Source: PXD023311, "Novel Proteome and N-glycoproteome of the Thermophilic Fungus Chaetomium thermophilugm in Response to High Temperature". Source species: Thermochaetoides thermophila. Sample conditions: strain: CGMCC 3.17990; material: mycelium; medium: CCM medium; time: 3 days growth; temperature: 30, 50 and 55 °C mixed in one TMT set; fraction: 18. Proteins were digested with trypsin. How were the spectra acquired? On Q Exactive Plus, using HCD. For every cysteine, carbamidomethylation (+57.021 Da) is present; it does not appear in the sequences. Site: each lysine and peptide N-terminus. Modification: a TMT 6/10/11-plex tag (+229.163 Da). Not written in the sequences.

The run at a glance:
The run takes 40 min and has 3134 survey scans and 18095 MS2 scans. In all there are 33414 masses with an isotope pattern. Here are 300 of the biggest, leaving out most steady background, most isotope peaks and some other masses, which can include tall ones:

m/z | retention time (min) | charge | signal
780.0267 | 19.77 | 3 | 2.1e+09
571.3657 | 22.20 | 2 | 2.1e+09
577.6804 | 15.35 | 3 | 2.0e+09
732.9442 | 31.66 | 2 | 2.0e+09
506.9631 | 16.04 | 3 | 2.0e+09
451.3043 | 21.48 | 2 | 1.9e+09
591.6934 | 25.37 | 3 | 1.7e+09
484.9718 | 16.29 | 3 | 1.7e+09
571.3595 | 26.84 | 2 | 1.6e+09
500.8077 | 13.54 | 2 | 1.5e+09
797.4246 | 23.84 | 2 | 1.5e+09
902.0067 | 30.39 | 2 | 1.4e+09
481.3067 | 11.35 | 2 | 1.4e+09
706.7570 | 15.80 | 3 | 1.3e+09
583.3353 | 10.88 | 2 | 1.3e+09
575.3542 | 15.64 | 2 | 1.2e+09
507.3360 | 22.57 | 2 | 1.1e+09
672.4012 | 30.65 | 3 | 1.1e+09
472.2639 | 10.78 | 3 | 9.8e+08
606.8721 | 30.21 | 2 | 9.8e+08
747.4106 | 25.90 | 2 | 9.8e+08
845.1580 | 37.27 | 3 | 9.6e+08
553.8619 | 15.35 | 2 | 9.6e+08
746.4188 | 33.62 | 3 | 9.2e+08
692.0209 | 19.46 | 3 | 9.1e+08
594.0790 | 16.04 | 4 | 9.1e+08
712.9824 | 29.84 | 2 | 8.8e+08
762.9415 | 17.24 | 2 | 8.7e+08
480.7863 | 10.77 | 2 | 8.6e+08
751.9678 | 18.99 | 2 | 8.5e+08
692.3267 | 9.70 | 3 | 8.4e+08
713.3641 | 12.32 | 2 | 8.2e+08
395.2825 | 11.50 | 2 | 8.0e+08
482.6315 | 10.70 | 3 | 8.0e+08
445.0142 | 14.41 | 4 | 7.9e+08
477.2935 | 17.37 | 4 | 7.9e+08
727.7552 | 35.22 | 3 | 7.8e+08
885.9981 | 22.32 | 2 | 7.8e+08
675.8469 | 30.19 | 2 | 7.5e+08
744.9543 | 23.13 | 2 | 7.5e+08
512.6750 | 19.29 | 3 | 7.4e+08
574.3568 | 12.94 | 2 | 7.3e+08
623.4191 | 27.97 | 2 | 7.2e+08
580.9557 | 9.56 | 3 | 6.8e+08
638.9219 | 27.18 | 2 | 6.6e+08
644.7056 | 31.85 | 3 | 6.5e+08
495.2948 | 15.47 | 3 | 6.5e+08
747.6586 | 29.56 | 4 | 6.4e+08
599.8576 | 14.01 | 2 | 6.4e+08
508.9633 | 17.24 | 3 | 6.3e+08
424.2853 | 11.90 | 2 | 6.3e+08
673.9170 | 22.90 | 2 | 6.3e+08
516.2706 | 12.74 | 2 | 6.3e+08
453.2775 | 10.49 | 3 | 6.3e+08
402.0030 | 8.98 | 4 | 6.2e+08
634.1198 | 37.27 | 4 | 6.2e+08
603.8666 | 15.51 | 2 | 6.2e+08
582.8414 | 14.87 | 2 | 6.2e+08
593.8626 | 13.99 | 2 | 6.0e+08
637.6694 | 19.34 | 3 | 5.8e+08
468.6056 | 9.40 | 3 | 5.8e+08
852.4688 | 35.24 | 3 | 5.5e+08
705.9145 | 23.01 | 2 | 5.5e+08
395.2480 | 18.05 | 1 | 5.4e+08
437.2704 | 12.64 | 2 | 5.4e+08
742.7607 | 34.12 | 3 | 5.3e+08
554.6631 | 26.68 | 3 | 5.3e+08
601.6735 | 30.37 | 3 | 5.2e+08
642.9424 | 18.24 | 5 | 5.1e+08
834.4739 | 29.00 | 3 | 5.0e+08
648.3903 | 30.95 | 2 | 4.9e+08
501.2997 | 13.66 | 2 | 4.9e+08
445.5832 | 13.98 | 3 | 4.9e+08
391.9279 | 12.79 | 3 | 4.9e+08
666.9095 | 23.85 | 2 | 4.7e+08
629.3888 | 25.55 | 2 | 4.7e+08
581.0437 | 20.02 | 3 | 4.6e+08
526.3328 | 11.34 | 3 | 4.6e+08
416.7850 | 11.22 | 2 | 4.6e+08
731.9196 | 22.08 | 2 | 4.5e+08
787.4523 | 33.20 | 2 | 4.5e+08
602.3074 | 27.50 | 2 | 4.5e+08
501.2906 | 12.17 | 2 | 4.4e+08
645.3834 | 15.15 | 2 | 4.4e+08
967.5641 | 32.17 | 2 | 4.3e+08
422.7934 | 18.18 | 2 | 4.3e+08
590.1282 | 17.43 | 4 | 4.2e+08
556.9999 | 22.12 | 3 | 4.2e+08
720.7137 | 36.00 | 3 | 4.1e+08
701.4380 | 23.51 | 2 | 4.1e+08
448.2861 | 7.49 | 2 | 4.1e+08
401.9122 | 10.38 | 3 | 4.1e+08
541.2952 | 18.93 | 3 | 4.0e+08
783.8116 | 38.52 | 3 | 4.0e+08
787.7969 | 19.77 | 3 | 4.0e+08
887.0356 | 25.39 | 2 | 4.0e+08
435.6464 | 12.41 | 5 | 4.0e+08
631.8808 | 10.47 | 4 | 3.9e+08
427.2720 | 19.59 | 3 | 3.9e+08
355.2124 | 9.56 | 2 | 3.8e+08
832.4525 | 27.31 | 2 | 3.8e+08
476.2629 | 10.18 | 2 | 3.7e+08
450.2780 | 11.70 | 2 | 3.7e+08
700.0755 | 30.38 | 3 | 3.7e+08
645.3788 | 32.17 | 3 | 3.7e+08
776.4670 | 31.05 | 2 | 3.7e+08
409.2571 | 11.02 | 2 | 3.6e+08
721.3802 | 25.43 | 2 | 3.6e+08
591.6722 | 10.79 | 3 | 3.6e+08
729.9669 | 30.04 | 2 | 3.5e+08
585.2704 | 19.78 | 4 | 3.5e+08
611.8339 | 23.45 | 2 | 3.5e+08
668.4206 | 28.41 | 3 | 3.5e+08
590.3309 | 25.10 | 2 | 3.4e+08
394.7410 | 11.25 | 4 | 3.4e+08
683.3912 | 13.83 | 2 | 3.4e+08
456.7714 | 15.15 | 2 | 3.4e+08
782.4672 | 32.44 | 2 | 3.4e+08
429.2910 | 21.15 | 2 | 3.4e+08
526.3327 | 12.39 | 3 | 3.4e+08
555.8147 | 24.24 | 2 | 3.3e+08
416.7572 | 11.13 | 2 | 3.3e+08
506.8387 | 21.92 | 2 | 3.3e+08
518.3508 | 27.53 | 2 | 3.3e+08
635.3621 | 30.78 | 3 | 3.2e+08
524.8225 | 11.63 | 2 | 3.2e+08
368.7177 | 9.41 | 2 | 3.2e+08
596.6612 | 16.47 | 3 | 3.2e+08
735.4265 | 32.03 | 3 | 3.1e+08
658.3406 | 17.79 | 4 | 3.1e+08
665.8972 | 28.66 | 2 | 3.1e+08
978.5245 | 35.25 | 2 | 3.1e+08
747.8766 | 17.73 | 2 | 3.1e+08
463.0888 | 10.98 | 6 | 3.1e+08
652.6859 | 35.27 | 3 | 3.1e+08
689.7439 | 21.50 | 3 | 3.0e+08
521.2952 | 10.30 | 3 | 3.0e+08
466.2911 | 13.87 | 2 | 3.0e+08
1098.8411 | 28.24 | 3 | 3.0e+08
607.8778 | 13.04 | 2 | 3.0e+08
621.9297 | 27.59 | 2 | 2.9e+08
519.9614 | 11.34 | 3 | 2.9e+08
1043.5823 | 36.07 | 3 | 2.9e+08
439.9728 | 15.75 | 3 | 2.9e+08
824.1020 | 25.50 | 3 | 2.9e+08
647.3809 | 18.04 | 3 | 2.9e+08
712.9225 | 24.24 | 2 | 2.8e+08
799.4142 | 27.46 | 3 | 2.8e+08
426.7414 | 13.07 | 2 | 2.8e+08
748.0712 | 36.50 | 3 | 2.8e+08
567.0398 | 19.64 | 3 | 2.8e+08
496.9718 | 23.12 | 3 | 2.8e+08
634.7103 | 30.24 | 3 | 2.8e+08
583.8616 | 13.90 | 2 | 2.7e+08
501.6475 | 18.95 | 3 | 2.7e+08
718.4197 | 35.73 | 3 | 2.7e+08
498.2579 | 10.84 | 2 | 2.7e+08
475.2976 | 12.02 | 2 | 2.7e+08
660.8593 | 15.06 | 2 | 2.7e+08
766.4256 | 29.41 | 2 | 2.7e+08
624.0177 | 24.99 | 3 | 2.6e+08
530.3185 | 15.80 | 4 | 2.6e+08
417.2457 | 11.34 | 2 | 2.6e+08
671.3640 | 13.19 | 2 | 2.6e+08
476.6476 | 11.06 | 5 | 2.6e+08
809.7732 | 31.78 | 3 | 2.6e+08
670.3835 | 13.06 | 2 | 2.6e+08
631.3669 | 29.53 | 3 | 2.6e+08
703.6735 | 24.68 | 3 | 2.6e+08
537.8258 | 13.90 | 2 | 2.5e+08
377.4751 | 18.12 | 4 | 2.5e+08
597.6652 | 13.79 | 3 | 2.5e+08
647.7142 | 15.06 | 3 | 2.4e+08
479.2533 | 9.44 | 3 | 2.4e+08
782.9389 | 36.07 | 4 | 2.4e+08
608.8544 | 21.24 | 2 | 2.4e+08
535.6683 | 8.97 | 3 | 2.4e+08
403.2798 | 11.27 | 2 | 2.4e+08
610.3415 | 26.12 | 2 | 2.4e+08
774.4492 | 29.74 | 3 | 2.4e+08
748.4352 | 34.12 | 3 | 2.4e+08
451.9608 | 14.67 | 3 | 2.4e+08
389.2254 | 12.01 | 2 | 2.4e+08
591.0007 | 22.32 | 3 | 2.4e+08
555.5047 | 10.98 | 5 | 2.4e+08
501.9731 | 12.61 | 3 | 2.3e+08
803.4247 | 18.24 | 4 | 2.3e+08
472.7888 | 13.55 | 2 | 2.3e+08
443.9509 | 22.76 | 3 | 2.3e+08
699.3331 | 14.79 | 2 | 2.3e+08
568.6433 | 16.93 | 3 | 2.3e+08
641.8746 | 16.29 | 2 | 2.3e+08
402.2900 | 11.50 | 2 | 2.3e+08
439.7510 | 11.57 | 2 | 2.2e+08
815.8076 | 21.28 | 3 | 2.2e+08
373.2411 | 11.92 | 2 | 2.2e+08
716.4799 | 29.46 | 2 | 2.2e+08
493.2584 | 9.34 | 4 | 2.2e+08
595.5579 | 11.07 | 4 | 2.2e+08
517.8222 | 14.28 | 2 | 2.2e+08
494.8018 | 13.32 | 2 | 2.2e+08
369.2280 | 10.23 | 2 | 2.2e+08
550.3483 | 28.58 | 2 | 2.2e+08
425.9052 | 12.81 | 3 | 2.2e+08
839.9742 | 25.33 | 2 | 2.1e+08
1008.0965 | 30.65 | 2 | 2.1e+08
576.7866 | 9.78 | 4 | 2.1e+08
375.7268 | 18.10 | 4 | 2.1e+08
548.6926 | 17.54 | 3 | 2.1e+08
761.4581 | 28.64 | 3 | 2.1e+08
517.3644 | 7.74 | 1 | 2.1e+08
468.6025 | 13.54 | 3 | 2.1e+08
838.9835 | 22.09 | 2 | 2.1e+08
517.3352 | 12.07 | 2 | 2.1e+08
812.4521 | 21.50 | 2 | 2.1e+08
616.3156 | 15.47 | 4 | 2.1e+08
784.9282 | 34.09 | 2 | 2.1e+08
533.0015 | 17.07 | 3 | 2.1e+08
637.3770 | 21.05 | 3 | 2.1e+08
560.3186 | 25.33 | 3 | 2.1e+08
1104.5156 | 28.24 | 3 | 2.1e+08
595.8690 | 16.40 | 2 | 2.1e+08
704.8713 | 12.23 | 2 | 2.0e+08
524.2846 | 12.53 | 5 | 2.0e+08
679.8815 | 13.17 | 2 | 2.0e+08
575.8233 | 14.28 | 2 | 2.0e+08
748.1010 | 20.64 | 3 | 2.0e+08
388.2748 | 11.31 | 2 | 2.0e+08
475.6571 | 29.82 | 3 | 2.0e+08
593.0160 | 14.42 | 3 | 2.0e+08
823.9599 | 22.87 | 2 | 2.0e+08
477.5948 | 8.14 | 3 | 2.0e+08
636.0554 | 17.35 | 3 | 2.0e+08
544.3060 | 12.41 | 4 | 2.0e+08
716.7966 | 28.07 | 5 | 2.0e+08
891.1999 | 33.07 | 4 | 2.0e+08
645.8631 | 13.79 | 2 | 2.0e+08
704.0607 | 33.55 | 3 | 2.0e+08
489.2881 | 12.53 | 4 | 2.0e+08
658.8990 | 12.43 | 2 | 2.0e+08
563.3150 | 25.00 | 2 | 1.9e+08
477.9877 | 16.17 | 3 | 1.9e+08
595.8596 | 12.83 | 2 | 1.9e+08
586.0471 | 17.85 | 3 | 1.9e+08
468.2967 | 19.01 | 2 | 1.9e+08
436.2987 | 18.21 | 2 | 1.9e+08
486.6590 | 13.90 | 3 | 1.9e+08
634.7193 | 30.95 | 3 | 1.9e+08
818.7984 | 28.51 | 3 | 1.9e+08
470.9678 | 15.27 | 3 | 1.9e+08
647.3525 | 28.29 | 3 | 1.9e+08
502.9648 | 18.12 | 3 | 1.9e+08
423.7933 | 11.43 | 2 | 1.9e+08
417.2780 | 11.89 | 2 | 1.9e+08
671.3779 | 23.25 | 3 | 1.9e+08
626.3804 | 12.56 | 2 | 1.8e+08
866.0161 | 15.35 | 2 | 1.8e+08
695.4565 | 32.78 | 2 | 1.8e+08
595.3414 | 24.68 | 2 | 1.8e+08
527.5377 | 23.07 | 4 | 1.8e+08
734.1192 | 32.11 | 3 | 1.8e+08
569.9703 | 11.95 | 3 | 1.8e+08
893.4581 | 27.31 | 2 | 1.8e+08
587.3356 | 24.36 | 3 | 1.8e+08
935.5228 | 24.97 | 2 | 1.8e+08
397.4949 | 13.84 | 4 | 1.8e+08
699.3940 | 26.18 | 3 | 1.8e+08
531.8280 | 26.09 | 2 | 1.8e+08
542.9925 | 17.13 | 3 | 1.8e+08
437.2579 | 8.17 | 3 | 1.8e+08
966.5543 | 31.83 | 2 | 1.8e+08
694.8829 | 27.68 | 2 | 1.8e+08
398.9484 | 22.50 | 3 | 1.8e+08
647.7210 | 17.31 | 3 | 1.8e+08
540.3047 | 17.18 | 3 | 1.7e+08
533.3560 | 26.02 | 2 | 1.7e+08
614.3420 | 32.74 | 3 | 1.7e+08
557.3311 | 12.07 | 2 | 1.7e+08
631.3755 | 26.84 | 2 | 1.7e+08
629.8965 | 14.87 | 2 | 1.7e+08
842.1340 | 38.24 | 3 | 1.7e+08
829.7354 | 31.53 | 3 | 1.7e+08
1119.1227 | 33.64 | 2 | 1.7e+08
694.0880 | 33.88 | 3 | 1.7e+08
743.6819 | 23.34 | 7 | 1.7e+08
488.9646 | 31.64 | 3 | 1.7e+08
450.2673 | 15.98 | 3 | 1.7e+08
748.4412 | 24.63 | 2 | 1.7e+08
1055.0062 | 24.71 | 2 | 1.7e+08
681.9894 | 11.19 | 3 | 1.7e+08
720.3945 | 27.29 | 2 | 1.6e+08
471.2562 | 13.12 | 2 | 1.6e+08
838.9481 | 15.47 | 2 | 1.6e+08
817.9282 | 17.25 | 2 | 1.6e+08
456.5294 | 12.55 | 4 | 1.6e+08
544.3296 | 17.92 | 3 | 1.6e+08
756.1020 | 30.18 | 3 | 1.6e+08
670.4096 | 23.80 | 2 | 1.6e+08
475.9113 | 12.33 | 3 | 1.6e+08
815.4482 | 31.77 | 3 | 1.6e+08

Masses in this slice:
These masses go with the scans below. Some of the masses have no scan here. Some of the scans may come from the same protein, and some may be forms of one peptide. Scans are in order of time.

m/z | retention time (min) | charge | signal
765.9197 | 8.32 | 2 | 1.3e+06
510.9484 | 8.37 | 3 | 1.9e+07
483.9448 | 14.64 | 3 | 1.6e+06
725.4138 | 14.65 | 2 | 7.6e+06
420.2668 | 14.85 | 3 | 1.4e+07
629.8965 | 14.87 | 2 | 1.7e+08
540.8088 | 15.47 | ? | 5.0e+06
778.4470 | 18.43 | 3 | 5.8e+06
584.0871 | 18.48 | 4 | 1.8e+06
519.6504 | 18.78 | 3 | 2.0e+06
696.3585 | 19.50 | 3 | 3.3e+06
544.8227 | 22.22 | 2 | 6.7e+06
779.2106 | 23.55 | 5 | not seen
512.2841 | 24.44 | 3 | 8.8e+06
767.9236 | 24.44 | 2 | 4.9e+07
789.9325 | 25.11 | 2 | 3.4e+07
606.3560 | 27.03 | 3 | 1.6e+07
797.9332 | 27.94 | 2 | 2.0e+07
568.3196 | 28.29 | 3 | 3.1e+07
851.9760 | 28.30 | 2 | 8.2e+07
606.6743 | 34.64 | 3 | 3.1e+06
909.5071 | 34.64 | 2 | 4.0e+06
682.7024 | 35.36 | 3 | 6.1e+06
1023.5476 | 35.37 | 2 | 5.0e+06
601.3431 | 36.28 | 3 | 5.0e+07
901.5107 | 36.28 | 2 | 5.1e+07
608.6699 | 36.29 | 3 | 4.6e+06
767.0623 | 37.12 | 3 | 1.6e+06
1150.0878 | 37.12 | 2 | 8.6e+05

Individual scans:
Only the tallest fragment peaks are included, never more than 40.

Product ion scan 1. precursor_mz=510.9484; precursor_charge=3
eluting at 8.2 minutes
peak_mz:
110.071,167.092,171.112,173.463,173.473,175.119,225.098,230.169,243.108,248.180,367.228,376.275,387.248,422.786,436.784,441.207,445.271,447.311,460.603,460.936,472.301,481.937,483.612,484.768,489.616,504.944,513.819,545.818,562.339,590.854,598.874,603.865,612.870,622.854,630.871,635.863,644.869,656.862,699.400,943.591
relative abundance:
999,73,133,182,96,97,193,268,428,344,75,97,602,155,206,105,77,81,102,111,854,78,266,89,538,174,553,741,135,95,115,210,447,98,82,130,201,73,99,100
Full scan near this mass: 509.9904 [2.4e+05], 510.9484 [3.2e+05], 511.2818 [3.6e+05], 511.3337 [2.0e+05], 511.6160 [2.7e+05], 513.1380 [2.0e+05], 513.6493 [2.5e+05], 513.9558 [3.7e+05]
Peptide call: KADVAM[Oxidation]PTHS (prob. 99%)
Annotated peaks:
ion	m/z
y2	243.108
y4	441.207
b3(2+)	387.248
b4(2+)	436.784
b5	943.591
b5(2+)	472.301
b6(2+)	545.818
b8(2+)	644.869
y2-H2O	225.098
b8-H2O(2+)	635.863
prec-CH4SO(3+)	489.616
prec-H2O(3+)	504.944
VA internal	171.112
immonium H	110.071
cleaved tag	230.169

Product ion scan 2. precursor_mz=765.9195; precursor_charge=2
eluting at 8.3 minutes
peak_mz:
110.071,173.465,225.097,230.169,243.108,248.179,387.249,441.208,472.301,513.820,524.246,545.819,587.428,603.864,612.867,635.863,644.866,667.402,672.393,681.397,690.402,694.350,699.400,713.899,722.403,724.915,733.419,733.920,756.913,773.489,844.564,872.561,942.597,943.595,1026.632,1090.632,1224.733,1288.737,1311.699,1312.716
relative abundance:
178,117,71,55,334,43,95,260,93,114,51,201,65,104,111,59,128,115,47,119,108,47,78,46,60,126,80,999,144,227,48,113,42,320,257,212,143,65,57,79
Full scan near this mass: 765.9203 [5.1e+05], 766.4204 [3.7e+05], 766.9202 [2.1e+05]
The same neutral mass as scan 1, at another charge and at about the same time. Shared peaks include that scan's b5, b5(2+), b6(2+), b8(2+), y2 and y4.
Peptide call: KADVAM[Oxidation]PTHS (prob. 99%)
Annotated peaks:
ion	m/z
y2	243.108
y4	441.208
b1	587.428
b3	773.489
b4	872.561
b5	943.595
b5(2+)	472.301
b6	1090.632
b6(2+)	545.819
b8	1288.737
b8(2+)	644.866
y2-H2O	225.097
y5-CH4SO	524.246
y7-CH4SO	694.350
b6-CH4SO	1026.632
b8-CH4SO	1224.733
b8-H2O(2+)	635.863
a4	844.564
prec-CH4SO(2+)	733.920
prec-H2O(2+)	756.913
immonium H	110.071
cleaved tag	230.169

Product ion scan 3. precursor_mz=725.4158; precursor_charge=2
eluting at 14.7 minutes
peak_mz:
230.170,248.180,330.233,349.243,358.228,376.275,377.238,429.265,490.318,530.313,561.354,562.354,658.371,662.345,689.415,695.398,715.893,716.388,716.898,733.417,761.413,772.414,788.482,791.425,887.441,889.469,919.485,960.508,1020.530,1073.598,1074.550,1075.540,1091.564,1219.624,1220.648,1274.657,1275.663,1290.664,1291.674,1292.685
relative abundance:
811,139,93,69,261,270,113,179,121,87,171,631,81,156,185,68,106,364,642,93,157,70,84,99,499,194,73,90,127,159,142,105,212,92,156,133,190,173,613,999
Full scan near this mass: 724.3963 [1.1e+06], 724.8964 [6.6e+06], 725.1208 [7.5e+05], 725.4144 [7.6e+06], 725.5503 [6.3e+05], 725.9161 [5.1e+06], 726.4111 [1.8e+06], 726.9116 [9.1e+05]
Peptide call: FGNNVQANK (prob. 99%)
Annotated peaks:
ion	m/z
y1	376.275
y2	490.318
y3	561.354
y4	689.415
y5	788.482
b1	377.238
b4	662.345
b5	761.413
b6	889.469
b7	960.508
b8	1074.550
a1	349.243
a5	733.417
prec-NH3(2+)	716.898
cleaved tag	230.170
Likely co-fragmented peptide: QATQNDWK (2+, m/z 724.90): b2 429.265, b3 530.313, y2 562.354, b4 658.371, b5 772.414, y4 791.425, b6 887.441, y5 919.485, y6 1020.530, y7 1091.564

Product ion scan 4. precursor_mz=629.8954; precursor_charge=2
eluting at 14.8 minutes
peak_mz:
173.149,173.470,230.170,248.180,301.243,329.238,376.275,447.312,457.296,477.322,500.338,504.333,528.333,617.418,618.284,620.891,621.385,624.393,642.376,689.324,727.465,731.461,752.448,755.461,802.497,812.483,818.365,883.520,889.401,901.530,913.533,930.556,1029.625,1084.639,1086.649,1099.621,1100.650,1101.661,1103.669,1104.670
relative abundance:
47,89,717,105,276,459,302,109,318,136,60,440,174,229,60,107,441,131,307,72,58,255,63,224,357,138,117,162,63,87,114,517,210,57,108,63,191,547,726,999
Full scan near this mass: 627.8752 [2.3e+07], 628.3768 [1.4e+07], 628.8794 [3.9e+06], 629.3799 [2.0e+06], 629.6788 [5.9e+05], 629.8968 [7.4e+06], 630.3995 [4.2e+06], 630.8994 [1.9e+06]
Peptide call: VQANLGAK (prob. 99%)
Annotated peaks:
ion	m/z
y1	376.275
y2	447.312
y3	504.333
y4	617.418
y5	731.461
y6	802.497
y7	930.556
b1	329.238
b2	457.296
b3	528.333
b4	642.376
b5	755.461
b6	812.483
b7	883.520
y7-NH3	913.533
a1	301.243
a3	500.338
a5	727.465
prec-H2O(2+)	620.891
prec-NH3(2+)	621.385
cleaved tag	230.170

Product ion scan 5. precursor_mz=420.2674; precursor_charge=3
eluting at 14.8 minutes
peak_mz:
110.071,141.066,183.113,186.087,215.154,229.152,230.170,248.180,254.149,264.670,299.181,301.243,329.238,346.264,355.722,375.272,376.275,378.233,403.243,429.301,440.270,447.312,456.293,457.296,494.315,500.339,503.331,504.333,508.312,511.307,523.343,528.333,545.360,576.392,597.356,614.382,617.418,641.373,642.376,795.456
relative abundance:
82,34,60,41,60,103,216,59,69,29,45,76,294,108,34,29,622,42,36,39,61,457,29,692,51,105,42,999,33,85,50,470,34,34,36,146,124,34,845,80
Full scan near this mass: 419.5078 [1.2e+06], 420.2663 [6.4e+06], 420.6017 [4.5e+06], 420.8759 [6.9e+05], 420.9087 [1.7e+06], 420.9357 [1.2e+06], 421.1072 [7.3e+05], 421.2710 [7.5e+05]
The same neutral mass as scan 4, in a different charge state and at about the same time. Recurring here: scan 4's b1, b2, b3, b4, y1, y2, y3 and y4.
Peptide call: VQANLGAK (prob. 99%)
Annotated peaks:
ion	m/z
y1	376.275
y2	447.312
y3	504.333
y4	617.418
b1	329.238
b2	457.296
b3	528.333
b4	642.376
b2-NH3	440.270
b3-NH3	511.307
b6-NH3	795.456
a1	301.243
a2	429.301
a3	500.339
a4	614.382
AN internal	186.087
cleaved tag	230.170

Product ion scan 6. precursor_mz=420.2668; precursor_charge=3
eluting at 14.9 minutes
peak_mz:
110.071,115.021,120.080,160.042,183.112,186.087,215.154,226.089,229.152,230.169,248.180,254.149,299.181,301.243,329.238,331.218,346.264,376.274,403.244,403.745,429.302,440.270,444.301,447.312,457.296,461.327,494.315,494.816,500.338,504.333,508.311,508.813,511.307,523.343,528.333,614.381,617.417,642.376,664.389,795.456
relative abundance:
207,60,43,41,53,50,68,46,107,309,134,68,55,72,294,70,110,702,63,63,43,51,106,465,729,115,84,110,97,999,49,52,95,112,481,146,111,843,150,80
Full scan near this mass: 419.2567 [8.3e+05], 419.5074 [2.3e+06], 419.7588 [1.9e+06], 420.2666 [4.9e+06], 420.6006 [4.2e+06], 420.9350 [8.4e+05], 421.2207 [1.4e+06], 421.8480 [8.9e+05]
The same precursor as scan 5 and at about the same time. The peaks in common include scan 5's b1, b2, b3, b4, y1, y2, y3 and y4.
Peptide call: VQANLGAK (prob. 99%)
Annotated peaks:
ion	m/z
y1	376.274
y2	447.312
y3	504.333
y4	617.417
b1	329.238
b2	457.296
b3	528.333
b4	642.376
b2-NH3	440.270
b3-NH3	511.307
b6-NH3	795.456
a1	301.243
a2	429.302
a3	500.338
a4	614.381
AN internal	186.087
cleaved tag	230.169

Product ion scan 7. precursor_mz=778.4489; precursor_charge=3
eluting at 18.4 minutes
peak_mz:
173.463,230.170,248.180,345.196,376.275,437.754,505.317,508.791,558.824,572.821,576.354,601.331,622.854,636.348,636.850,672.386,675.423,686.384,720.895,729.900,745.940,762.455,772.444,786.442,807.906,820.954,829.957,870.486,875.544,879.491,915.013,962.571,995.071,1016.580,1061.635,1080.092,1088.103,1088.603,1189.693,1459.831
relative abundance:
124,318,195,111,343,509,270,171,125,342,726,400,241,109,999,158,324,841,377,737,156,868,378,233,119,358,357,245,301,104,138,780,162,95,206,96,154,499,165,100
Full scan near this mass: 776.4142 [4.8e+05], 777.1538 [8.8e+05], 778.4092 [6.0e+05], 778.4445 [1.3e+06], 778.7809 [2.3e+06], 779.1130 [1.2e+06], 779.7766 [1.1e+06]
Peptide call: DGKDAAQGAVSLSVAEK (prob. 99%)
Annotated peaks:
ion	m/z
y1	376.275
y2	505.317
y3	576.354
y4	675.423
y5	762.455
y6	875.544
y7	962.571
y8	1061.635
y10	1189.693
y13	1459.831
y16(2+)	995.071
b1	345.196
b4(2+)	437.754
b6	1016.580
b6(2+)	508.791
b7(2+)	572.821
b8(2+)	601.331
b9(2+)	636.850
b10(2+)	686.384
b11(2+)	729.900
b12(2+)	786.442
b13(2+)	829.957
b14(2+)	879.491
b15(2+)	915.013
b11-H2O(2+)	720.895
b13-H2O(2+)	820.954
b14-H2O(2+)	870.486
prec-H2O(3+)	772.444
cleaved tag	230.170

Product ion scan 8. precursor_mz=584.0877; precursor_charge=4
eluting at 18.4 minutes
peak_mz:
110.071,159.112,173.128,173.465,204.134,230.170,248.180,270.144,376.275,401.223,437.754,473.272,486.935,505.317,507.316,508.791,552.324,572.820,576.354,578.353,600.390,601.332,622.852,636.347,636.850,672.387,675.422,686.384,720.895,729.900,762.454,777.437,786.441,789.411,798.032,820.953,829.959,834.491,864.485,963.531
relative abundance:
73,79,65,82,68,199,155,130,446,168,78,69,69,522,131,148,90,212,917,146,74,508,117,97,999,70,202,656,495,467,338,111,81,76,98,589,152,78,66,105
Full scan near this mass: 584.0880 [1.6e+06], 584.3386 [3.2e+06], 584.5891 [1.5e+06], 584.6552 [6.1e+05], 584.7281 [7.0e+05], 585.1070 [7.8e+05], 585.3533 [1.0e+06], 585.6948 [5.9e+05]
Same neutral mass as scan 7, at another charge and at about the same time. Shared peaks include that scan's b11(2+), b12(2+), b13(2+), y1, y2, y3, y4 and y5.
Peptide call: DGKDAAQGAVSLSVAEK (prob. 99%)
Annotated peaks:
ion	m/z
y1	376.275
y2	505.317
y3	576.354
y4	675.422
y5	762.454
b4(2+)	437.754
b5(2+)	473.272
b6(2+)	508.791
b7(2+)	572.820
b8(2+)	601.332
b9(2+)	636.850
b10(2+)	686.384
b11(2+)	729.900
b12(2+)	786.441
b13(2+)	829.959
b11-H2O(2+)	720.895
b12-H2O(2+)	777.437
b13-H2O(2+)	820.953
cleaved tag	230.170

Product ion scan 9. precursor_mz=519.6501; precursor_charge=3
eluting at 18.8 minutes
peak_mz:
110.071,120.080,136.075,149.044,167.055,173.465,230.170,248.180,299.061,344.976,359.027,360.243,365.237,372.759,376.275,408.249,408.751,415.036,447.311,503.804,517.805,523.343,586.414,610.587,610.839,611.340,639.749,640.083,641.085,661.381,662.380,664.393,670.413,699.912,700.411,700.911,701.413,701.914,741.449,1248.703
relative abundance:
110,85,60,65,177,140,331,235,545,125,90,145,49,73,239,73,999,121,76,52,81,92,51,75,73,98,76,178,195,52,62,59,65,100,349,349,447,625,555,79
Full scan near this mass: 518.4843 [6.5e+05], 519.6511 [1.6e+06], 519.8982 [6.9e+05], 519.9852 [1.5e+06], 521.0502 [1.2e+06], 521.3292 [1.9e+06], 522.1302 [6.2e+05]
Peptide call: KGGN[Deamidated]AFFK (prob. 95%)
Annotated peaks:
ion	m/z
y1	376.275
y2	523.343
y3	670.413
y4	741.449
b4(2+)	408.751
b6(2+)	517.805
immonium F	120.080
cleaved tag	230.170

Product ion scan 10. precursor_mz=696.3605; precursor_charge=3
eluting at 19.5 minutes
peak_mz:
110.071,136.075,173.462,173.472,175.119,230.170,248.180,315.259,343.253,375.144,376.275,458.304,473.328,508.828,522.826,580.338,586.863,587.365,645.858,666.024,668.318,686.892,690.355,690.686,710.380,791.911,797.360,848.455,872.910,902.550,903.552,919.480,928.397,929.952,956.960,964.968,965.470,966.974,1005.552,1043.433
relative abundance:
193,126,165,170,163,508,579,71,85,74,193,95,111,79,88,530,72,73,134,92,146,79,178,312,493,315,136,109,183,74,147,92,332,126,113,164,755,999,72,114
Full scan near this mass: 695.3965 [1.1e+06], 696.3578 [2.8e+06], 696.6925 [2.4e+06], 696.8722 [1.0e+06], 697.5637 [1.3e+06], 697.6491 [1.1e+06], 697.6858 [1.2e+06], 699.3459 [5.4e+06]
Peptide call: IKTNEDMEYLCGR (prob. 99%)
Annotated peaks:
ion	m/z
y1	175.119
y5	668.318
y6	797.360
y7	928.397
y8	1043.433
y12(2+)	872.910
b1	343.253
b4(2+)	458.304
b5(2+)	522.826
b6(2+)	580.338
b7(2+)	645.858
b8(2+)	710.380
b9(2+)	791.911
b10(2+)	848.455
y3-NH3	375.144
a1	315.259
prec-H2O(3+)	690.355
prec-NH3(3+)	690.686
immonium Y	136.075
cleaved tag	230.170

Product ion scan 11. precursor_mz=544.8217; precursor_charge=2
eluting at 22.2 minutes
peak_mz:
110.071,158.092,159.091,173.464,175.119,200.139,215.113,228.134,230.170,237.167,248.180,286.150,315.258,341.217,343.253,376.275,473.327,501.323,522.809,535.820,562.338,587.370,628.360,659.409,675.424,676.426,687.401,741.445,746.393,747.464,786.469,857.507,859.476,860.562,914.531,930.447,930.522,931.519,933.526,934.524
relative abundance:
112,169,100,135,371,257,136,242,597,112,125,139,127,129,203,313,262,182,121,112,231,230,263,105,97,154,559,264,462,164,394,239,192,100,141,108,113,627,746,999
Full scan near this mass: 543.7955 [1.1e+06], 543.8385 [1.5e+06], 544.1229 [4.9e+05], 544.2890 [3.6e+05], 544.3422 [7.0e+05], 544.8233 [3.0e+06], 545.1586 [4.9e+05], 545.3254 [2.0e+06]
Peptide call: LGTWVAGR (prob. 99%)
Annotated peaks:
ion	m/z
y1	175.119
y7	746.393
b1	343.253
b3	501.323
b4	687.401
b5	786.469
b6	857.507
b7	914.531
y1-NH3	158.092
y2-NH3	215.113
y3-NH3	286.150
a1	315.258
a3	473.327
a4	659.409
prec-H2O(2+)	535.820
VAG internal	228.134
immonium W	159.091
cleaved tag	230.170

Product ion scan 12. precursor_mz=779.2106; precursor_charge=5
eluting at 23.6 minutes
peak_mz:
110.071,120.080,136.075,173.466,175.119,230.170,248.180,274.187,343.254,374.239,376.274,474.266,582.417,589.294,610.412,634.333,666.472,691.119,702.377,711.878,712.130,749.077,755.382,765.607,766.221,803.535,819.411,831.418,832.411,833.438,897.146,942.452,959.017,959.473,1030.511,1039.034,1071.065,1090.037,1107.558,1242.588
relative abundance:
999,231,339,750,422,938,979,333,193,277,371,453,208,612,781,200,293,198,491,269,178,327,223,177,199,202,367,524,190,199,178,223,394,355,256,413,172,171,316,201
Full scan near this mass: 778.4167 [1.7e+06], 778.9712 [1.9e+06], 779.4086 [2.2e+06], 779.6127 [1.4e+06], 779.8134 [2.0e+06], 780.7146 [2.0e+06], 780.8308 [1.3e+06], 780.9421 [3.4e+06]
Peptide call: LGPLHYNQDQNQLHKPFAEATAQEIDAEVR via the M+1 peak (prob. 99%)
Annotated peaks:
ion	m/z
y1	175.119
y2	274.187
y4	474.266
y5	589.294
y6	702.377
y7	831.418
y8	959.473
y9	1030.511
y17(2+)	1071.065
b1	343.254
b4	610.412
b5(2+)	374.239
b9(2+)	634.333
b11(2+)	755.382
b12(2+)	819.411
b15(3+)	749.077
b19(3+)	897.146
y8-NH3	942.452
a4	582.417
immonium H	110.071
immonium F	120.080
immonium Y	136.075
cleaved tag	230.170

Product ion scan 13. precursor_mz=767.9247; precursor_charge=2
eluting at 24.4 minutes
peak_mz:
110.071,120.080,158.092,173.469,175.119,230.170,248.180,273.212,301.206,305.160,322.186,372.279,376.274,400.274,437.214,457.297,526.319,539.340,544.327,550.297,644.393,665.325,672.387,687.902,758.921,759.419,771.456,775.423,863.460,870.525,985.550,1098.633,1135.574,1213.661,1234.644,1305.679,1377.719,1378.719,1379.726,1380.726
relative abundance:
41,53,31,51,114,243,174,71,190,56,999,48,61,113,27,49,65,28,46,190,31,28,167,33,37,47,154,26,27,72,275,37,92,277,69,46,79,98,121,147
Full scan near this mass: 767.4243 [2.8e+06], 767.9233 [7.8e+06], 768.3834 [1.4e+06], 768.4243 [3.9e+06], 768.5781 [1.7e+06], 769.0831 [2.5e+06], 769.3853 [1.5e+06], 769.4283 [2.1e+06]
Peptide call: AVGSQVVDIDFR (prob. 99%)
Annotated peaks:
ion	m/z
y1	175.119
y2	322.186
y3	437.214
y4	550.297
y5	665.325
y7	863.460
y10	1135.574
y11	1234.644
b1	301.206
b2	400.274
b3	457.297
b4	544.327
b5	672.387
b6	771.456
b7	870.525
b8	985.550
b9	1098.633
b10	1213.661
y1-NH3	158.092
y2-NH3	305.160
b4-H2O	526.319
a1	273.212
a2	372.279
a5	644.393
prec-H2O(2+)	758.921
immonium F	120.080
cleaved tag	230.170
prec-H2O(2+)+i	759.419

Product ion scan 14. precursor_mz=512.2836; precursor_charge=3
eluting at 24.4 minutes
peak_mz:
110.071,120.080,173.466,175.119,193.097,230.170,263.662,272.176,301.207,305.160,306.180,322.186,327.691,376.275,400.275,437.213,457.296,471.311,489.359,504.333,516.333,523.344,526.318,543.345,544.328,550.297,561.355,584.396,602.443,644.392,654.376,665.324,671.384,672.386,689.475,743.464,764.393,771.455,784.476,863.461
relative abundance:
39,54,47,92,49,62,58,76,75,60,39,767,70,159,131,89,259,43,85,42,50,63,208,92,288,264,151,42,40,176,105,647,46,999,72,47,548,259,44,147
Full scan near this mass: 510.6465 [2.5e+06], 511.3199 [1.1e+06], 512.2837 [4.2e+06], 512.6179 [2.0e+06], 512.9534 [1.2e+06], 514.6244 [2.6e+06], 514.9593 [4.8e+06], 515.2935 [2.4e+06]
Same neutral mass as scan 13, in a different charge state and at about the same time. The peaks in common include scan 13's b5, b6, y1, y2, y3, y4, y5 and y7.
Peptide call: AVGSQVVDIDFR (prob. 99%)
Annotated peaks:
ion	m/z
y1	175.119
y2	322.186
y3	437.213
y4	550.297
y5	665.324
y6	764.393
y7	863.461
b1	301.207
b2	400.275
b3	457.296
b4	544.328
b5	672.386
b6	771.455
y2-NH3	305.160
b4-H2O	526.318
b5-H2O	654.376
a4	516.333
a5	644.392
a6	743.464
immonium F	120.080
cleaved tag	230.170

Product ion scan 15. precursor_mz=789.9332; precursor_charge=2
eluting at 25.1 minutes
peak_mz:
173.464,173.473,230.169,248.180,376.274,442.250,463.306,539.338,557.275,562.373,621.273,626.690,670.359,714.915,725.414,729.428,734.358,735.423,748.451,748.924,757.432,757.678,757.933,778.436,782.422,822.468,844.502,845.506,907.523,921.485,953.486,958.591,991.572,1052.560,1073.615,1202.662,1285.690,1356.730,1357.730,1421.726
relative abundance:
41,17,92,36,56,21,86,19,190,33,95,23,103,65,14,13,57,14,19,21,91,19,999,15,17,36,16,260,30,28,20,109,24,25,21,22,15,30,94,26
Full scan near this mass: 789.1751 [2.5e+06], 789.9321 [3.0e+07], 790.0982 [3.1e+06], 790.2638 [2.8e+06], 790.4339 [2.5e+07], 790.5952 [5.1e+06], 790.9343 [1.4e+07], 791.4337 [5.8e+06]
Peptide call: M[Oxidation]EDIPWVSK (prob. 99%)
Annotated peaks:
ion	m/z
y1	376.274
y2	463.306
y3	562.373
y4	748.451
y5	845.506
y6	958.591
y7	1073.615
y8	1202.662
b3	621.273
b4	734.358
b2-CH4SO	442.250
b3-CH4SO	557.275
b4-CH4SO	670.359
b6-CH4SO	953.486
b7-CH4SO	1052.560
prec-CH4SO(2+)	757.933
cleaved tag	230.169

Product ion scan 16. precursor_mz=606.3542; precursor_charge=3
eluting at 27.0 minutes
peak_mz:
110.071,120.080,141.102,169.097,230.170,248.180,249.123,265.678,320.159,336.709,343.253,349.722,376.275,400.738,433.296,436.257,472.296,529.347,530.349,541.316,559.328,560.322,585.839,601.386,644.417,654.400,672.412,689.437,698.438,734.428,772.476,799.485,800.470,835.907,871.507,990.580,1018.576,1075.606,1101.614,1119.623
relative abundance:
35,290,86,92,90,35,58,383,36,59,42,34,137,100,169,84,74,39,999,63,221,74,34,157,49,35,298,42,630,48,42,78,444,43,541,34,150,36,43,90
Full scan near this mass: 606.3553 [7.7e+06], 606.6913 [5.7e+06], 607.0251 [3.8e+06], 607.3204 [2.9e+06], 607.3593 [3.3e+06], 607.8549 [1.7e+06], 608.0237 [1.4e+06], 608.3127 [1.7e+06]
Peptide call: IESLQAFTPAPGK (prob. 99%)
Annotated peaks:
ion	m/z
y1	376.275
y2	433.296
y3	530.349
y3(2+)	265.678
y4	601.386
y5	698.438
y5(2+)	349.722
y6	799.485
b1	343.253
b2	472.296
b3	559.328
b4	672.412
b5	800.470
b6	871.507
b7	1018.576
b8	1119.623
b3-H2O	541.316
b4-H2O	654.400
b8-H2O	1101.614
a4	644.417
a5	772.476
a7	990.580
PA-CO internal	141.102
PA internal	169.097
FT internal	249.123
AFT internal	320.159
immonium F	120.080
cleaved tag	230.170

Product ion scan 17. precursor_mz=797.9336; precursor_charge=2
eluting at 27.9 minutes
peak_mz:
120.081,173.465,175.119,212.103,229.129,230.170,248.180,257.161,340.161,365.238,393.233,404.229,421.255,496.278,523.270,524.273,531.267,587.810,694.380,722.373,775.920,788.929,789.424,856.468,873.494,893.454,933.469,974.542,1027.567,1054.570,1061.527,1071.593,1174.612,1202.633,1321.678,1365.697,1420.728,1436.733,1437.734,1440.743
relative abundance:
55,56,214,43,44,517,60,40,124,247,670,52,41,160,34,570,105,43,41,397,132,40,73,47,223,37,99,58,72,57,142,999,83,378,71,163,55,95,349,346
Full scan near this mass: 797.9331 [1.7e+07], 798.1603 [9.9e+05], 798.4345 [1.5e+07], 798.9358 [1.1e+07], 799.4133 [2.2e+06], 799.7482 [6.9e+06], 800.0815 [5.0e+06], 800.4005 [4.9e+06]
Peptide call: YMPTPNQLFVR (prob. 99%)
Annotated peaks:
ion	m/z
y1	175.119
y3	421.255
y7	873.494
y8	974.542
y9	1071.593
y10	1202.633
b1	393.233
b2	524.273
b4	722.373
b6	933.469
b7	1061.527
b8	1174.612
b9	1321.678
y2-NH3	257.161
y3-NH3	404.229
y7-NH3	856.468
y9-NH3	1054.570
a1	365.238
a2	496.278
a4	694.380
prec-H2O(2+)	788.929
prec-NH3(2+)	789.424
PN internal	212.103
PNQ internal	340.161
immonium F	120.081
cleaved tag	230.170

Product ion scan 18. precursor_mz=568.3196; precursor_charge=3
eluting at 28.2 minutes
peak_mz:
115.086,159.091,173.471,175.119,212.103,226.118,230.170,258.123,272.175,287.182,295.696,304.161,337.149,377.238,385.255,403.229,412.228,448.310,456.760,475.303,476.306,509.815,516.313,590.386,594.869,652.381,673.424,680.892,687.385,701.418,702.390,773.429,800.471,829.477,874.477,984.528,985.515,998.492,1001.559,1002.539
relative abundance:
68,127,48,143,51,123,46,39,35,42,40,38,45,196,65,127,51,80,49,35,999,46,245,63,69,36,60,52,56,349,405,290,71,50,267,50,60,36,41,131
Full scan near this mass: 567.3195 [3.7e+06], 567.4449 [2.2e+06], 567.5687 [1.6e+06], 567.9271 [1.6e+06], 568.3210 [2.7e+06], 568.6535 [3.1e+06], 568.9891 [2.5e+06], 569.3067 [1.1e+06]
Peptide call: FVPQQTAWIVER (prob. 99%)
Annotated peaks:
ion	m/z
y1	175.119
y2	304.161
y3	403.229
y4	516.313
y5	702.390
y6	773.429
y7	874.477
y8	1002.539
b1	377.238
b2	476.306
b4	701.418
b5	829.477
b7	1001.559
y8-NH3	985.515
b7-NH3	984.528
a2	448.310
a4	673.424
PQ internal	226.118
AW internal	258.123
immonium W	159.091
cleaved tag	230.170

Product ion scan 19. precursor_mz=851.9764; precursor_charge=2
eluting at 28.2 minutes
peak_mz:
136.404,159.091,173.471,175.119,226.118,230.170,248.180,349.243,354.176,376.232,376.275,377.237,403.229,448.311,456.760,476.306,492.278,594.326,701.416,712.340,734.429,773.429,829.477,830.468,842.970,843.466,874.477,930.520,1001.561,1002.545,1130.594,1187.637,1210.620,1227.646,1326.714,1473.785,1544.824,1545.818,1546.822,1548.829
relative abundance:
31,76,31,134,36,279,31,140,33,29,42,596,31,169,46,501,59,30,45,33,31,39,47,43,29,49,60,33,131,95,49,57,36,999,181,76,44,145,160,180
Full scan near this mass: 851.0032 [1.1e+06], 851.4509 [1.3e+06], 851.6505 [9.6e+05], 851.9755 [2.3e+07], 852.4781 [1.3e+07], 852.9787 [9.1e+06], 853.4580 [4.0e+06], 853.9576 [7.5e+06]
The same neutral mass as scan 18, in a different charge state and at about the same time. The peaks in common include that scan's b2, b4, b5, b7, y1, y3, y6 and y7.
Peptide call: FVPQQTAWIVER (prob. 99%)
Annotated peaks:
ion	m/z
y1	175.119
y3	403.229
y6	773.429
y7	874.477
y9	1130.594
y10	1227.646
y11	1326.714
b1	377.237
b2	476.306
b4	701.416
b5	829.477
b6	930.520
b7	1001.561
b8	1187.637
y10-NH3	1210.620
a1	349.243
a2	448.311
prec-H2O(2+)	842.970
prec-NH3(2+)	843.466
PQ internal	226.118
PQQ internal	354.176
PQQTAW internal	712.340
immonium W	159.091
cleaved tag	230.170

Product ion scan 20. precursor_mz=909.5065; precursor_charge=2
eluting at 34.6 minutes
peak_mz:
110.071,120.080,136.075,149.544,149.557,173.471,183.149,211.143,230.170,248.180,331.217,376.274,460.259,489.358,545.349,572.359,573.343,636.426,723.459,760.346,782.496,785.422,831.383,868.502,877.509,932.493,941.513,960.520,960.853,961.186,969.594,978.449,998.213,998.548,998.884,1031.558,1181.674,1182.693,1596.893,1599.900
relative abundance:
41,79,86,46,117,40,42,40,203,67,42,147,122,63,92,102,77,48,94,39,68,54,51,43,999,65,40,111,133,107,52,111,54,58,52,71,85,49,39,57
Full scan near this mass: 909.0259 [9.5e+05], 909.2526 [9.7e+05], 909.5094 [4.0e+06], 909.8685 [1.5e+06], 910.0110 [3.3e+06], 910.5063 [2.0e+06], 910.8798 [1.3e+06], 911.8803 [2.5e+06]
Peptide call: TEIM[Oxidation]EFVSFLK (prob. 99%)
Annotated peaks:
ion	m/z
y1	376.274
y2	489.358
y3	636.426
y4	723.459
y6	969.594
b1	331.217
b2	460.259
b3	573.343
y8-CH4SO	1181.674
b5-CH4SO	785.422
b6-CH4SO	932.493
b7-CH4SO	1031.558
a3	545.349
prec-CH4SO(2+)	877.509
immonium F	120.080
cleaved tag	230.170

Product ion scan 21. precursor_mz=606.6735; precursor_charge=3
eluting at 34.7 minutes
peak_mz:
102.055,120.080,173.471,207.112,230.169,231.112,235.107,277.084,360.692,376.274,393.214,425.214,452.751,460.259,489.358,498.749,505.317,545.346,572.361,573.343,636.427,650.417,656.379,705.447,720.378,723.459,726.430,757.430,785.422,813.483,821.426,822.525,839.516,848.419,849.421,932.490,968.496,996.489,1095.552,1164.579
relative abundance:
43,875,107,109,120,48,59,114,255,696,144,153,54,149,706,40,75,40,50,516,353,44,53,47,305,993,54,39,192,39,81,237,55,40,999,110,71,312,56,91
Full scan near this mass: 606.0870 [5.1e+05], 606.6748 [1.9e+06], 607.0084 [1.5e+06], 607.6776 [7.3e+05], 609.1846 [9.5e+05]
Same neutral mass as scan 20, at another charge and at about the same time. Recurring here: scan 20's b2, b3, y1, y2, y3 and y4.
Peptide call: TEIM[Oxidation]EFVSFLK (prob. 99%)
Annotated peaks:
ion	m/z
y1	376.274
y2	489.358
y3	636.427
y4	723.459
y5	822.525
b2	460.259
b3	573.343
b4	720.378
b5	849.421
b6	996.489
b7	1095.552
y4-H2O	705.447
b4-CH4SO	656.379
b5-CH4SO	785.422
b6-CH4SO	932.490
b8-H2O	1164.579
a3	545.346
a5	821.426
a6	968.496
SF-CO internal	207.112
SF internal	235.107
M[Oxidation]E internal	277.084
immonium E	102.055
immonium F	120.080
cleaved tag	230.169

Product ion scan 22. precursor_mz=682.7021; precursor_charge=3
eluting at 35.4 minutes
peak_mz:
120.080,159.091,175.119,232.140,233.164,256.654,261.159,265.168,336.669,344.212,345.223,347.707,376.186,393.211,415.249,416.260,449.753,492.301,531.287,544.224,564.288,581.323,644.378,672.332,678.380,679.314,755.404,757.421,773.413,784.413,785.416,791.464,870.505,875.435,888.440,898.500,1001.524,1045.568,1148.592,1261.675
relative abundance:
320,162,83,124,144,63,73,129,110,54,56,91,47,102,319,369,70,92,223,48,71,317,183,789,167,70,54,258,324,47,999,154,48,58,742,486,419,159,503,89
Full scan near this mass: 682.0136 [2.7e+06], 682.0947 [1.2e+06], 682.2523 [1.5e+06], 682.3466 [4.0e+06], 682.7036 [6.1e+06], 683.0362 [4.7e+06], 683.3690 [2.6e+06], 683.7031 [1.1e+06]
Peptide call: NAPCIIFIDEIDAIGR (prob. 99%)
Annotated peaks:
ion	m/z
y1	175.119
y2	232.140
y3	345.223
y4	416.260
y5	531.287
y7	773.413
y8	888.440
y9	1001.524
y10	1148.592
y11	1261.675
b1	344.212
b2	415.249
b4	672.332
b5	785.416
b6	898.500
b7	1045.568
y7-H2O	755.404
a5	757.421
a6	870.505
IF-CO internal	233.164
IF internal	261.159
FID internal	376.186
immonium F	120.080
Likely co-fragmented peptide: VYWIWQM[Oxidation]LDFQNR (3+, m/z 682.01): b2 492.301, y4 564.288, b3 678.380, y5 679.314, b4 791.464

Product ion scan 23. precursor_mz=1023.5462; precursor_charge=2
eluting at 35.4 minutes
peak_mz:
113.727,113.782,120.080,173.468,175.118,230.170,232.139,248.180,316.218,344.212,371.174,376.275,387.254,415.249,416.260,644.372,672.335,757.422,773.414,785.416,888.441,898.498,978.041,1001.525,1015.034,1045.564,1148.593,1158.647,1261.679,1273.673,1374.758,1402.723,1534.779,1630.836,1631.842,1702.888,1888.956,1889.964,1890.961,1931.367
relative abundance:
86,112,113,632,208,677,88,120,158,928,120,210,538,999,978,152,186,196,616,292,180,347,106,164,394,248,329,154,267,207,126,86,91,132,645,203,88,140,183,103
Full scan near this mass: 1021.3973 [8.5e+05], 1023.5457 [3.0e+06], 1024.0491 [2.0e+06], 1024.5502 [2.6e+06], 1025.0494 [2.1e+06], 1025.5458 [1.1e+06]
Same neutral mass as scan 22, in a different charge state and at about the same time. The peaks in common include that scan's y1, y2, y4, y7, y8, y9, y10 and y11.
Peptide call: NAPCIIFIDEIDAIGR (prob. 99%)
Annotated peaks:
ion	m/z
y1	175.118
y2	232.139
y4	416.260
y6	644.372
y7	773.414
y8	888.441
y9	1001.525
y10	1148.593
y11	1261.679
y12	1374.758
y13	1534.779
y14	1631.842
y15	1702.888
b1	344.212
b2	415.249
b4	672.335
b5	785.416
b6	898.498
b7	1045.564
b8	1158.647
b9	1273.673
b10	1402.723
b12	1630.836
a1	316.218
a2	387.254
a5	757.422
prec-NH3(2+)	1015.034
PCI internal	371.174
immonium F	120.080
cleaved tag	230.170

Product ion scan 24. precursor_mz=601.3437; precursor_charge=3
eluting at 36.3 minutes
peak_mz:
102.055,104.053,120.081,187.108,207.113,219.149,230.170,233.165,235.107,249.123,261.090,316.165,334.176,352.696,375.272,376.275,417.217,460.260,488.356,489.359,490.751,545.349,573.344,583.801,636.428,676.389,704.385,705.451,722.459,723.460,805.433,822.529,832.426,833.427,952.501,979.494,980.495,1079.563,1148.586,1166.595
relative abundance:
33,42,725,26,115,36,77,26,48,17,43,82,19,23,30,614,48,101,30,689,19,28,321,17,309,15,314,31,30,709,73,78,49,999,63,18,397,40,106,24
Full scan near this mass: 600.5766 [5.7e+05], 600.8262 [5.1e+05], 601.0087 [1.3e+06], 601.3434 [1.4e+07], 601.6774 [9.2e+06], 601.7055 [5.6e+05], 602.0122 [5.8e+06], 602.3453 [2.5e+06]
Compared with scan 20, the neutral mass is about 15.99 Da lighter. Recurring here: scan 20's b2, b3, y1, y2, y3 and y4.
Peptide call: TEIMEFVSFLK (prob. 99%)
Annotated peaks:
ion	m/z
y1	376.275
y2	489.359
y3	636.428
y4	723.460
y5	822.529
b2	460.260
b3	573.344
b4	704.385
b5	833.427
b6	980.495
b7	1079.563
b8	1166.595
y4-H2O	705.451
b8-H2O	1148.586
a3	545.349
a4	676.389
a5	805.433
a6	952.501
VS internal	187.108
SF-CO internal	207.113
SF internal	235.107
ME internal	261.090
FVS-H2O internal	316.165
FVS internal	334.176
immonium E	102.055
immonium M	104.053
immonium F	120.081
cleaved tag	230.170

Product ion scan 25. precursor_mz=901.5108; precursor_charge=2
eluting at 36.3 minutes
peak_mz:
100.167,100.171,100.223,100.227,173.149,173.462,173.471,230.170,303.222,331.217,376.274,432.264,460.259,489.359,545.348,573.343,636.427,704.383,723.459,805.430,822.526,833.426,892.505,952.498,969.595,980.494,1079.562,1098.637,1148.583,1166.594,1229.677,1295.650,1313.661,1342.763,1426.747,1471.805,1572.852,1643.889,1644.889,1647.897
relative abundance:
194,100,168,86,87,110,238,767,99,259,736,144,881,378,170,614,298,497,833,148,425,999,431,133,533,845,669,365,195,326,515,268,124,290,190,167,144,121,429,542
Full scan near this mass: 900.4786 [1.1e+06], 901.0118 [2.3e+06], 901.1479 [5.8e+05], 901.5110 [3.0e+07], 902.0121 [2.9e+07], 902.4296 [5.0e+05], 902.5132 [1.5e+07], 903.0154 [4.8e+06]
The same neutral mass as scan 24, at another charge and at about the same time. Recurring here: that scan's b6, b7, b8, y1, y2, y3, y4 and y5.
Peptide call: TEIMEFVSFLK (prob. 99%)
Annotated peaks:
ion	m/z
y1	376.274
y2	489.359
y3	636.427
y4	723.459
y5	822.526
y6	969.595
y7	1098.637
y8	1229.677
y9	1342.763
y10	1471.805
b1	331.217
b2	460.259
b3	573.343
b4	704.383
b5	833.426
b6	980.494
b7	1079.562
b8	1166.594
b9	1313.661
b10	1426.747
b8-H2O	1148.583
b9-H2O	1295.650
a1	303.222
a2	432.264
a3	545.348
a5	805.430
a6	952.498
prec-H2O(2+)	892.505
cleaved tag	230.170

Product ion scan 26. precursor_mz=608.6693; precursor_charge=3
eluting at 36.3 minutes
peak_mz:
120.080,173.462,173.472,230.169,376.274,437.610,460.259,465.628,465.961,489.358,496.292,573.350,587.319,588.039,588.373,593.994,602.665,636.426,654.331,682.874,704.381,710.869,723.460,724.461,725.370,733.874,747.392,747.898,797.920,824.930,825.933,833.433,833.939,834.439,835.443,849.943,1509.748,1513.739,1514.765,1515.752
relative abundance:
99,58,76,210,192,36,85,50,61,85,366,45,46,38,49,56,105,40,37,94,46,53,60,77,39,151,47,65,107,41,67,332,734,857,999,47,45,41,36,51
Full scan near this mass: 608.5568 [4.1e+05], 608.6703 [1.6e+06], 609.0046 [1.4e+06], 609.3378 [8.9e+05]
Peptide call: not identified

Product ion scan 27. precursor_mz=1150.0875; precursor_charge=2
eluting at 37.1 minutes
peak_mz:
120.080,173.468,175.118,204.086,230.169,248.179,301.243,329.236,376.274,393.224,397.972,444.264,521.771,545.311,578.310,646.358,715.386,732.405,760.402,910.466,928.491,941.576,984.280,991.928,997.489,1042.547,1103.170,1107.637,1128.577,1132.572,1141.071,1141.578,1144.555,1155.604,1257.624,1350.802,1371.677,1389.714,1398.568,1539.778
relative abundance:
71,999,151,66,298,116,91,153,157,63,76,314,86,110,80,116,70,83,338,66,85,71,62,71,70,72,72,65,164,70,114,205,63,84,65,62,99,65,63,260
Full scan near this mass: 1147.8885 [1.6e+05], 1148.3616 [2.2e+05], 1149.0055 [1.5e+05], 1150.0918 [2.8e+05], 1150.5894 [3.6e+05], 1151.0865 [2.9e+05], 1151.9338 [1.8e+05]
Peptide call: VDTTNPANLFSMWTVFAR (prob. 99%)
Annotated peaks:
ion	m/z
y1	175.118
y3	393.224
y7	910.466
y8	997.489
y9	1144.555
y10	1257.624
y11	1371.677
y13	1539.778
b1	329.236
b2	444.264
b3	545.311
b4	646.358
b5	760.402
b7	928.491
b9	1155.604
b11	1389.714
a1	301.243
a5	732.405
prec-H2O(2+)	1141.071
prec-NH3(2+)	1141.578
immonium F	120.080
cleaved tag	230.169

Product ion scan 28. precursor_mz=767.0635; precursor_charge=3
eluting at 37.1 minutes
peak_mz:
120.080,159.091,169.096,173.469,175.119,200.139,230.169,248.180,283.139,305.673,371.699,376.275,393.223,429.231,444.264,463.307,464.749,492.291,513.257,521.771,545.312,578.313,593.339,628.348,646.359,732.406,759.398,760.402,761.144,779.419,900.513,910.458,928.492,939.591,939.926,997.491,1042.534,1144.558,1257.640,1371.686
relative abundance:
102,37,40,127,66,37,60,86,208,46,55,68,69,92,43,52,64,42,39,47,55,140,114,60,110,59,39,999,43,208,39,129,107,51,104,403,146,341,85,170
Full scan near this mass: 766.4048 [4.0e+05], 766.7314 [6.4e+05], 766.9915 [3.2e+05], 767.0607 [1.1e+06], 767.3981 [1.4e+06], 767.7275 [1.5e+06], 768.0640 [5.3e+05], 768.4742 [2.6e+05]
Same neutral mass as scan 27, in a different charge state and at about the same time. Shared peaks include scan 27's b7, y1, y3, y7, y8, y9, y10 and y11.
Peptide call: VDTTNPANLFSMWTVFAR (prob. 99%)
Annotated peaks:
ion	m/z
y1	175.119
y3	393.223
y4	492.291
y5	593.339
y6	779.419
y7	910.458
y8	997.491
y9	1144.558
y10	1257.640
y11	1371.686
b2	444.264
b3	545.312
b4	646.359
b5	760.402
b7	928.492
b8	1042.534
b4-H2O	628.348
a5	732.406
PA internal	169.096
NPA internal	283.139
immonium F	120.080
immonium W	159.091
cleaved tag	230.169

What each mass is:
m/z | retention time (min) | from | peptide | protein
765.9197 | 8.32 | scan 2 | KADVAM[Oxidation]PTHS | methylmalonate-semialdehyde dehydrogenase (CoA acylating) (G0SBH5)
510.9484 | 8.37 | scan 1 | KADVAM[Oxidation]PTHS | methylmalonate-semialdehyde dehydrogenase (CoA acylating) (G0SBH5)
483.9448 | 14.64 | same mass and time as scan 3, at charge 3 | FGNNVQANK | Endo-1,3(4)-beta-glucanase-like protein (G0S9V7)
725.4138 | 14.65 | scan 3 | FGNNVQANK | Endo-1,3(4)-beta-glucanase-like protein (G0S9V7)
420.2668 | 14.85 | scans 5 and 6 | VQANLGAK | methylmalonate-semialdehyde dehydrogenase (CoA acylating) (G0SBH5)
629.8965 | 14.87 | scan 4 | VQANLGAK | methylmalonate-semialdehyde dehydrogenase (CoA acylating) (G0SBH5)
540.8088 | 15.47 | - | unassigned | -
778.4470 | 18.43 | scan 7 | DGKDAAQGAVSLSVAEK | Prohibitin-like protein (G0SAB8)
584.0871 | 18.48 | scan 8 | DGKDAAQGAVSLSVAEK | Prohibitin-like protein (G0SAB8)
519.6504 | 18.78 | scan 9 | KGGN[Deamidated]AFFK | Crh-like protein (G0SA20)
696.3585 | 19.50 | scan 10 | IKTNEDMEYLCGR | Mitochondrial respiratory chain complexes assembly protein rca1-like protein (G0S820)
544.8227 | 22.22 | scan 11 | LGTWVAGR | Crh-like protein (G0SA20)
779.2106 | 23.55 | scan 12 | LGPLHYNQDQNQLHKPFAEATAQEIDAEVR via the M+1 peak | Mitochondrial respiratory chain complexes assembly protein rca1-like protein (G0S820)
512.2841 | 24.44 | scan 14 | AVGSQVVDIDFR | Crh-like protein (G0SA20)
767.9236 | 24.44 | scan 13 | AVGSQVVDIDFR | Crh-like protein (G0SA20)
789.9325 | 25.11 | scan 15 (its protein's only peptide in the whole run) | M[Oxidation]EDIPWVSK | Xylosidase-like protein (G0S0W1) (rests on one peptide)
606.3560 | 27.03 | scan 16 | IESLQAFTPAPGK | Endo-1,3(4)-beta-glucanase-like protein (G0S9V7)
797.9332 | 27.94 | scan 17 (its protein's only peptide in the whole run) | YMPTPNQLFVR | Malate synthase (G0S166) (rests on one peptide)
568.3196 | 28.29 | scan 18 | FVPQQTAWIVER | Prohibitin-like protein (G0SAB8)
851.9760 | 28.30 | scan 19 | FVPQQTAWIVER | Prohibitin-like protein (G0SAB8)
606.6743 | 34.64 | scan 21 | TEIM[Oxidation]EFVSFLK | Mitochondrial respiratory chain complexes assembly protein rca1-like protein (G0S820)
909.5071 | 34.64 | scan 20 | TEIM[Oxidation]EFVSFLK | Mitochondrial respiratory chain complexes assembly protein rca1-like protein (G0S820)
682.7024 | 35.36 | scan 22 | NAPCIIFIDEIDAIGR | Mitochondrial respiratory chain complexes assembly protein rca1-like protein (G0S820)
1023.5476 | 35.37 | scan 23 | NAPCIIFIDEIDAIGR | Mitochondrial respiratory chain complexes assembly protein rca1-like protein (G0S820)
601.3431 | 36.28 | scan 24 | TEIMEFVSFLK | Mitochondrial respiratory chain complexes assembly protein rca1-like protein (G0S820)
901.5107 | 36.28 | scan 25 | TEIMEFVSFLK | Mitochondrial respiratory chain complexes assembly protein rca1-like protein (G0S820)
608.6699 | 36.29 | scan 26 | unassigned | -
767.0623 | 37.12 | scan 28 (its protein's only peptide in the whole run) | VDTTNPANLFSMWTVFAR | Uncharacterized protein (G0S923) (rests on one peptide)
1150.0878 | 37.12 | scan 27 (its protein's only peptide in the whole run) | VDTTNPANLFSMWTVFAR | Uncharacterized protein (G0S923) (rests on one peptide)

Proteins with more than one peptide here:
- Scans 1, 2, 4, 5 and 6: 2 peptides of methylmalonate-semialdehyde dehydrogenase (CoA acylating) (CTHT_0053600, G0SBH5, Chaetomium thermophilum). These scans cover residues 333-340 and 580-589 of its 589 residues.
- Scans 3 and 16: 2 peptides of Endo-1,3(4)-beta-glucanase-like protein (CTHT_0047340, G0S9V7, Chaetomium thermophilum). These scans cover residues 93-105 and 115-123 of its 285 residues.
- Scans 7, 8, 18 and 19: 2 peptides of Prohibitin-like protein (CTHT_0041710, G0SAB8, Chaetomium thermophilum). These scans cover residues 92-103 and 319-335 of its 421 residues.
- Scans 9, 11, 13 and 14: 3 peptides of Crh-like protein (CTHT_0040700, G0SA20, Chaetomium thermophilum). These scans cover residues 40-59 and 208-215 of its 383 residues.
- Scans 10, 12, 20, 21, 22, 23, 24 and 25: 4 peptides of Mitochondrial respiratory chain complexes assembly protein rca1-like protein (CTHT_0029080, G0S820, Chaetomium thermophilum). These scans cover residues 467-477, 548-563, 646-658 and 822-851 of its 953 residues.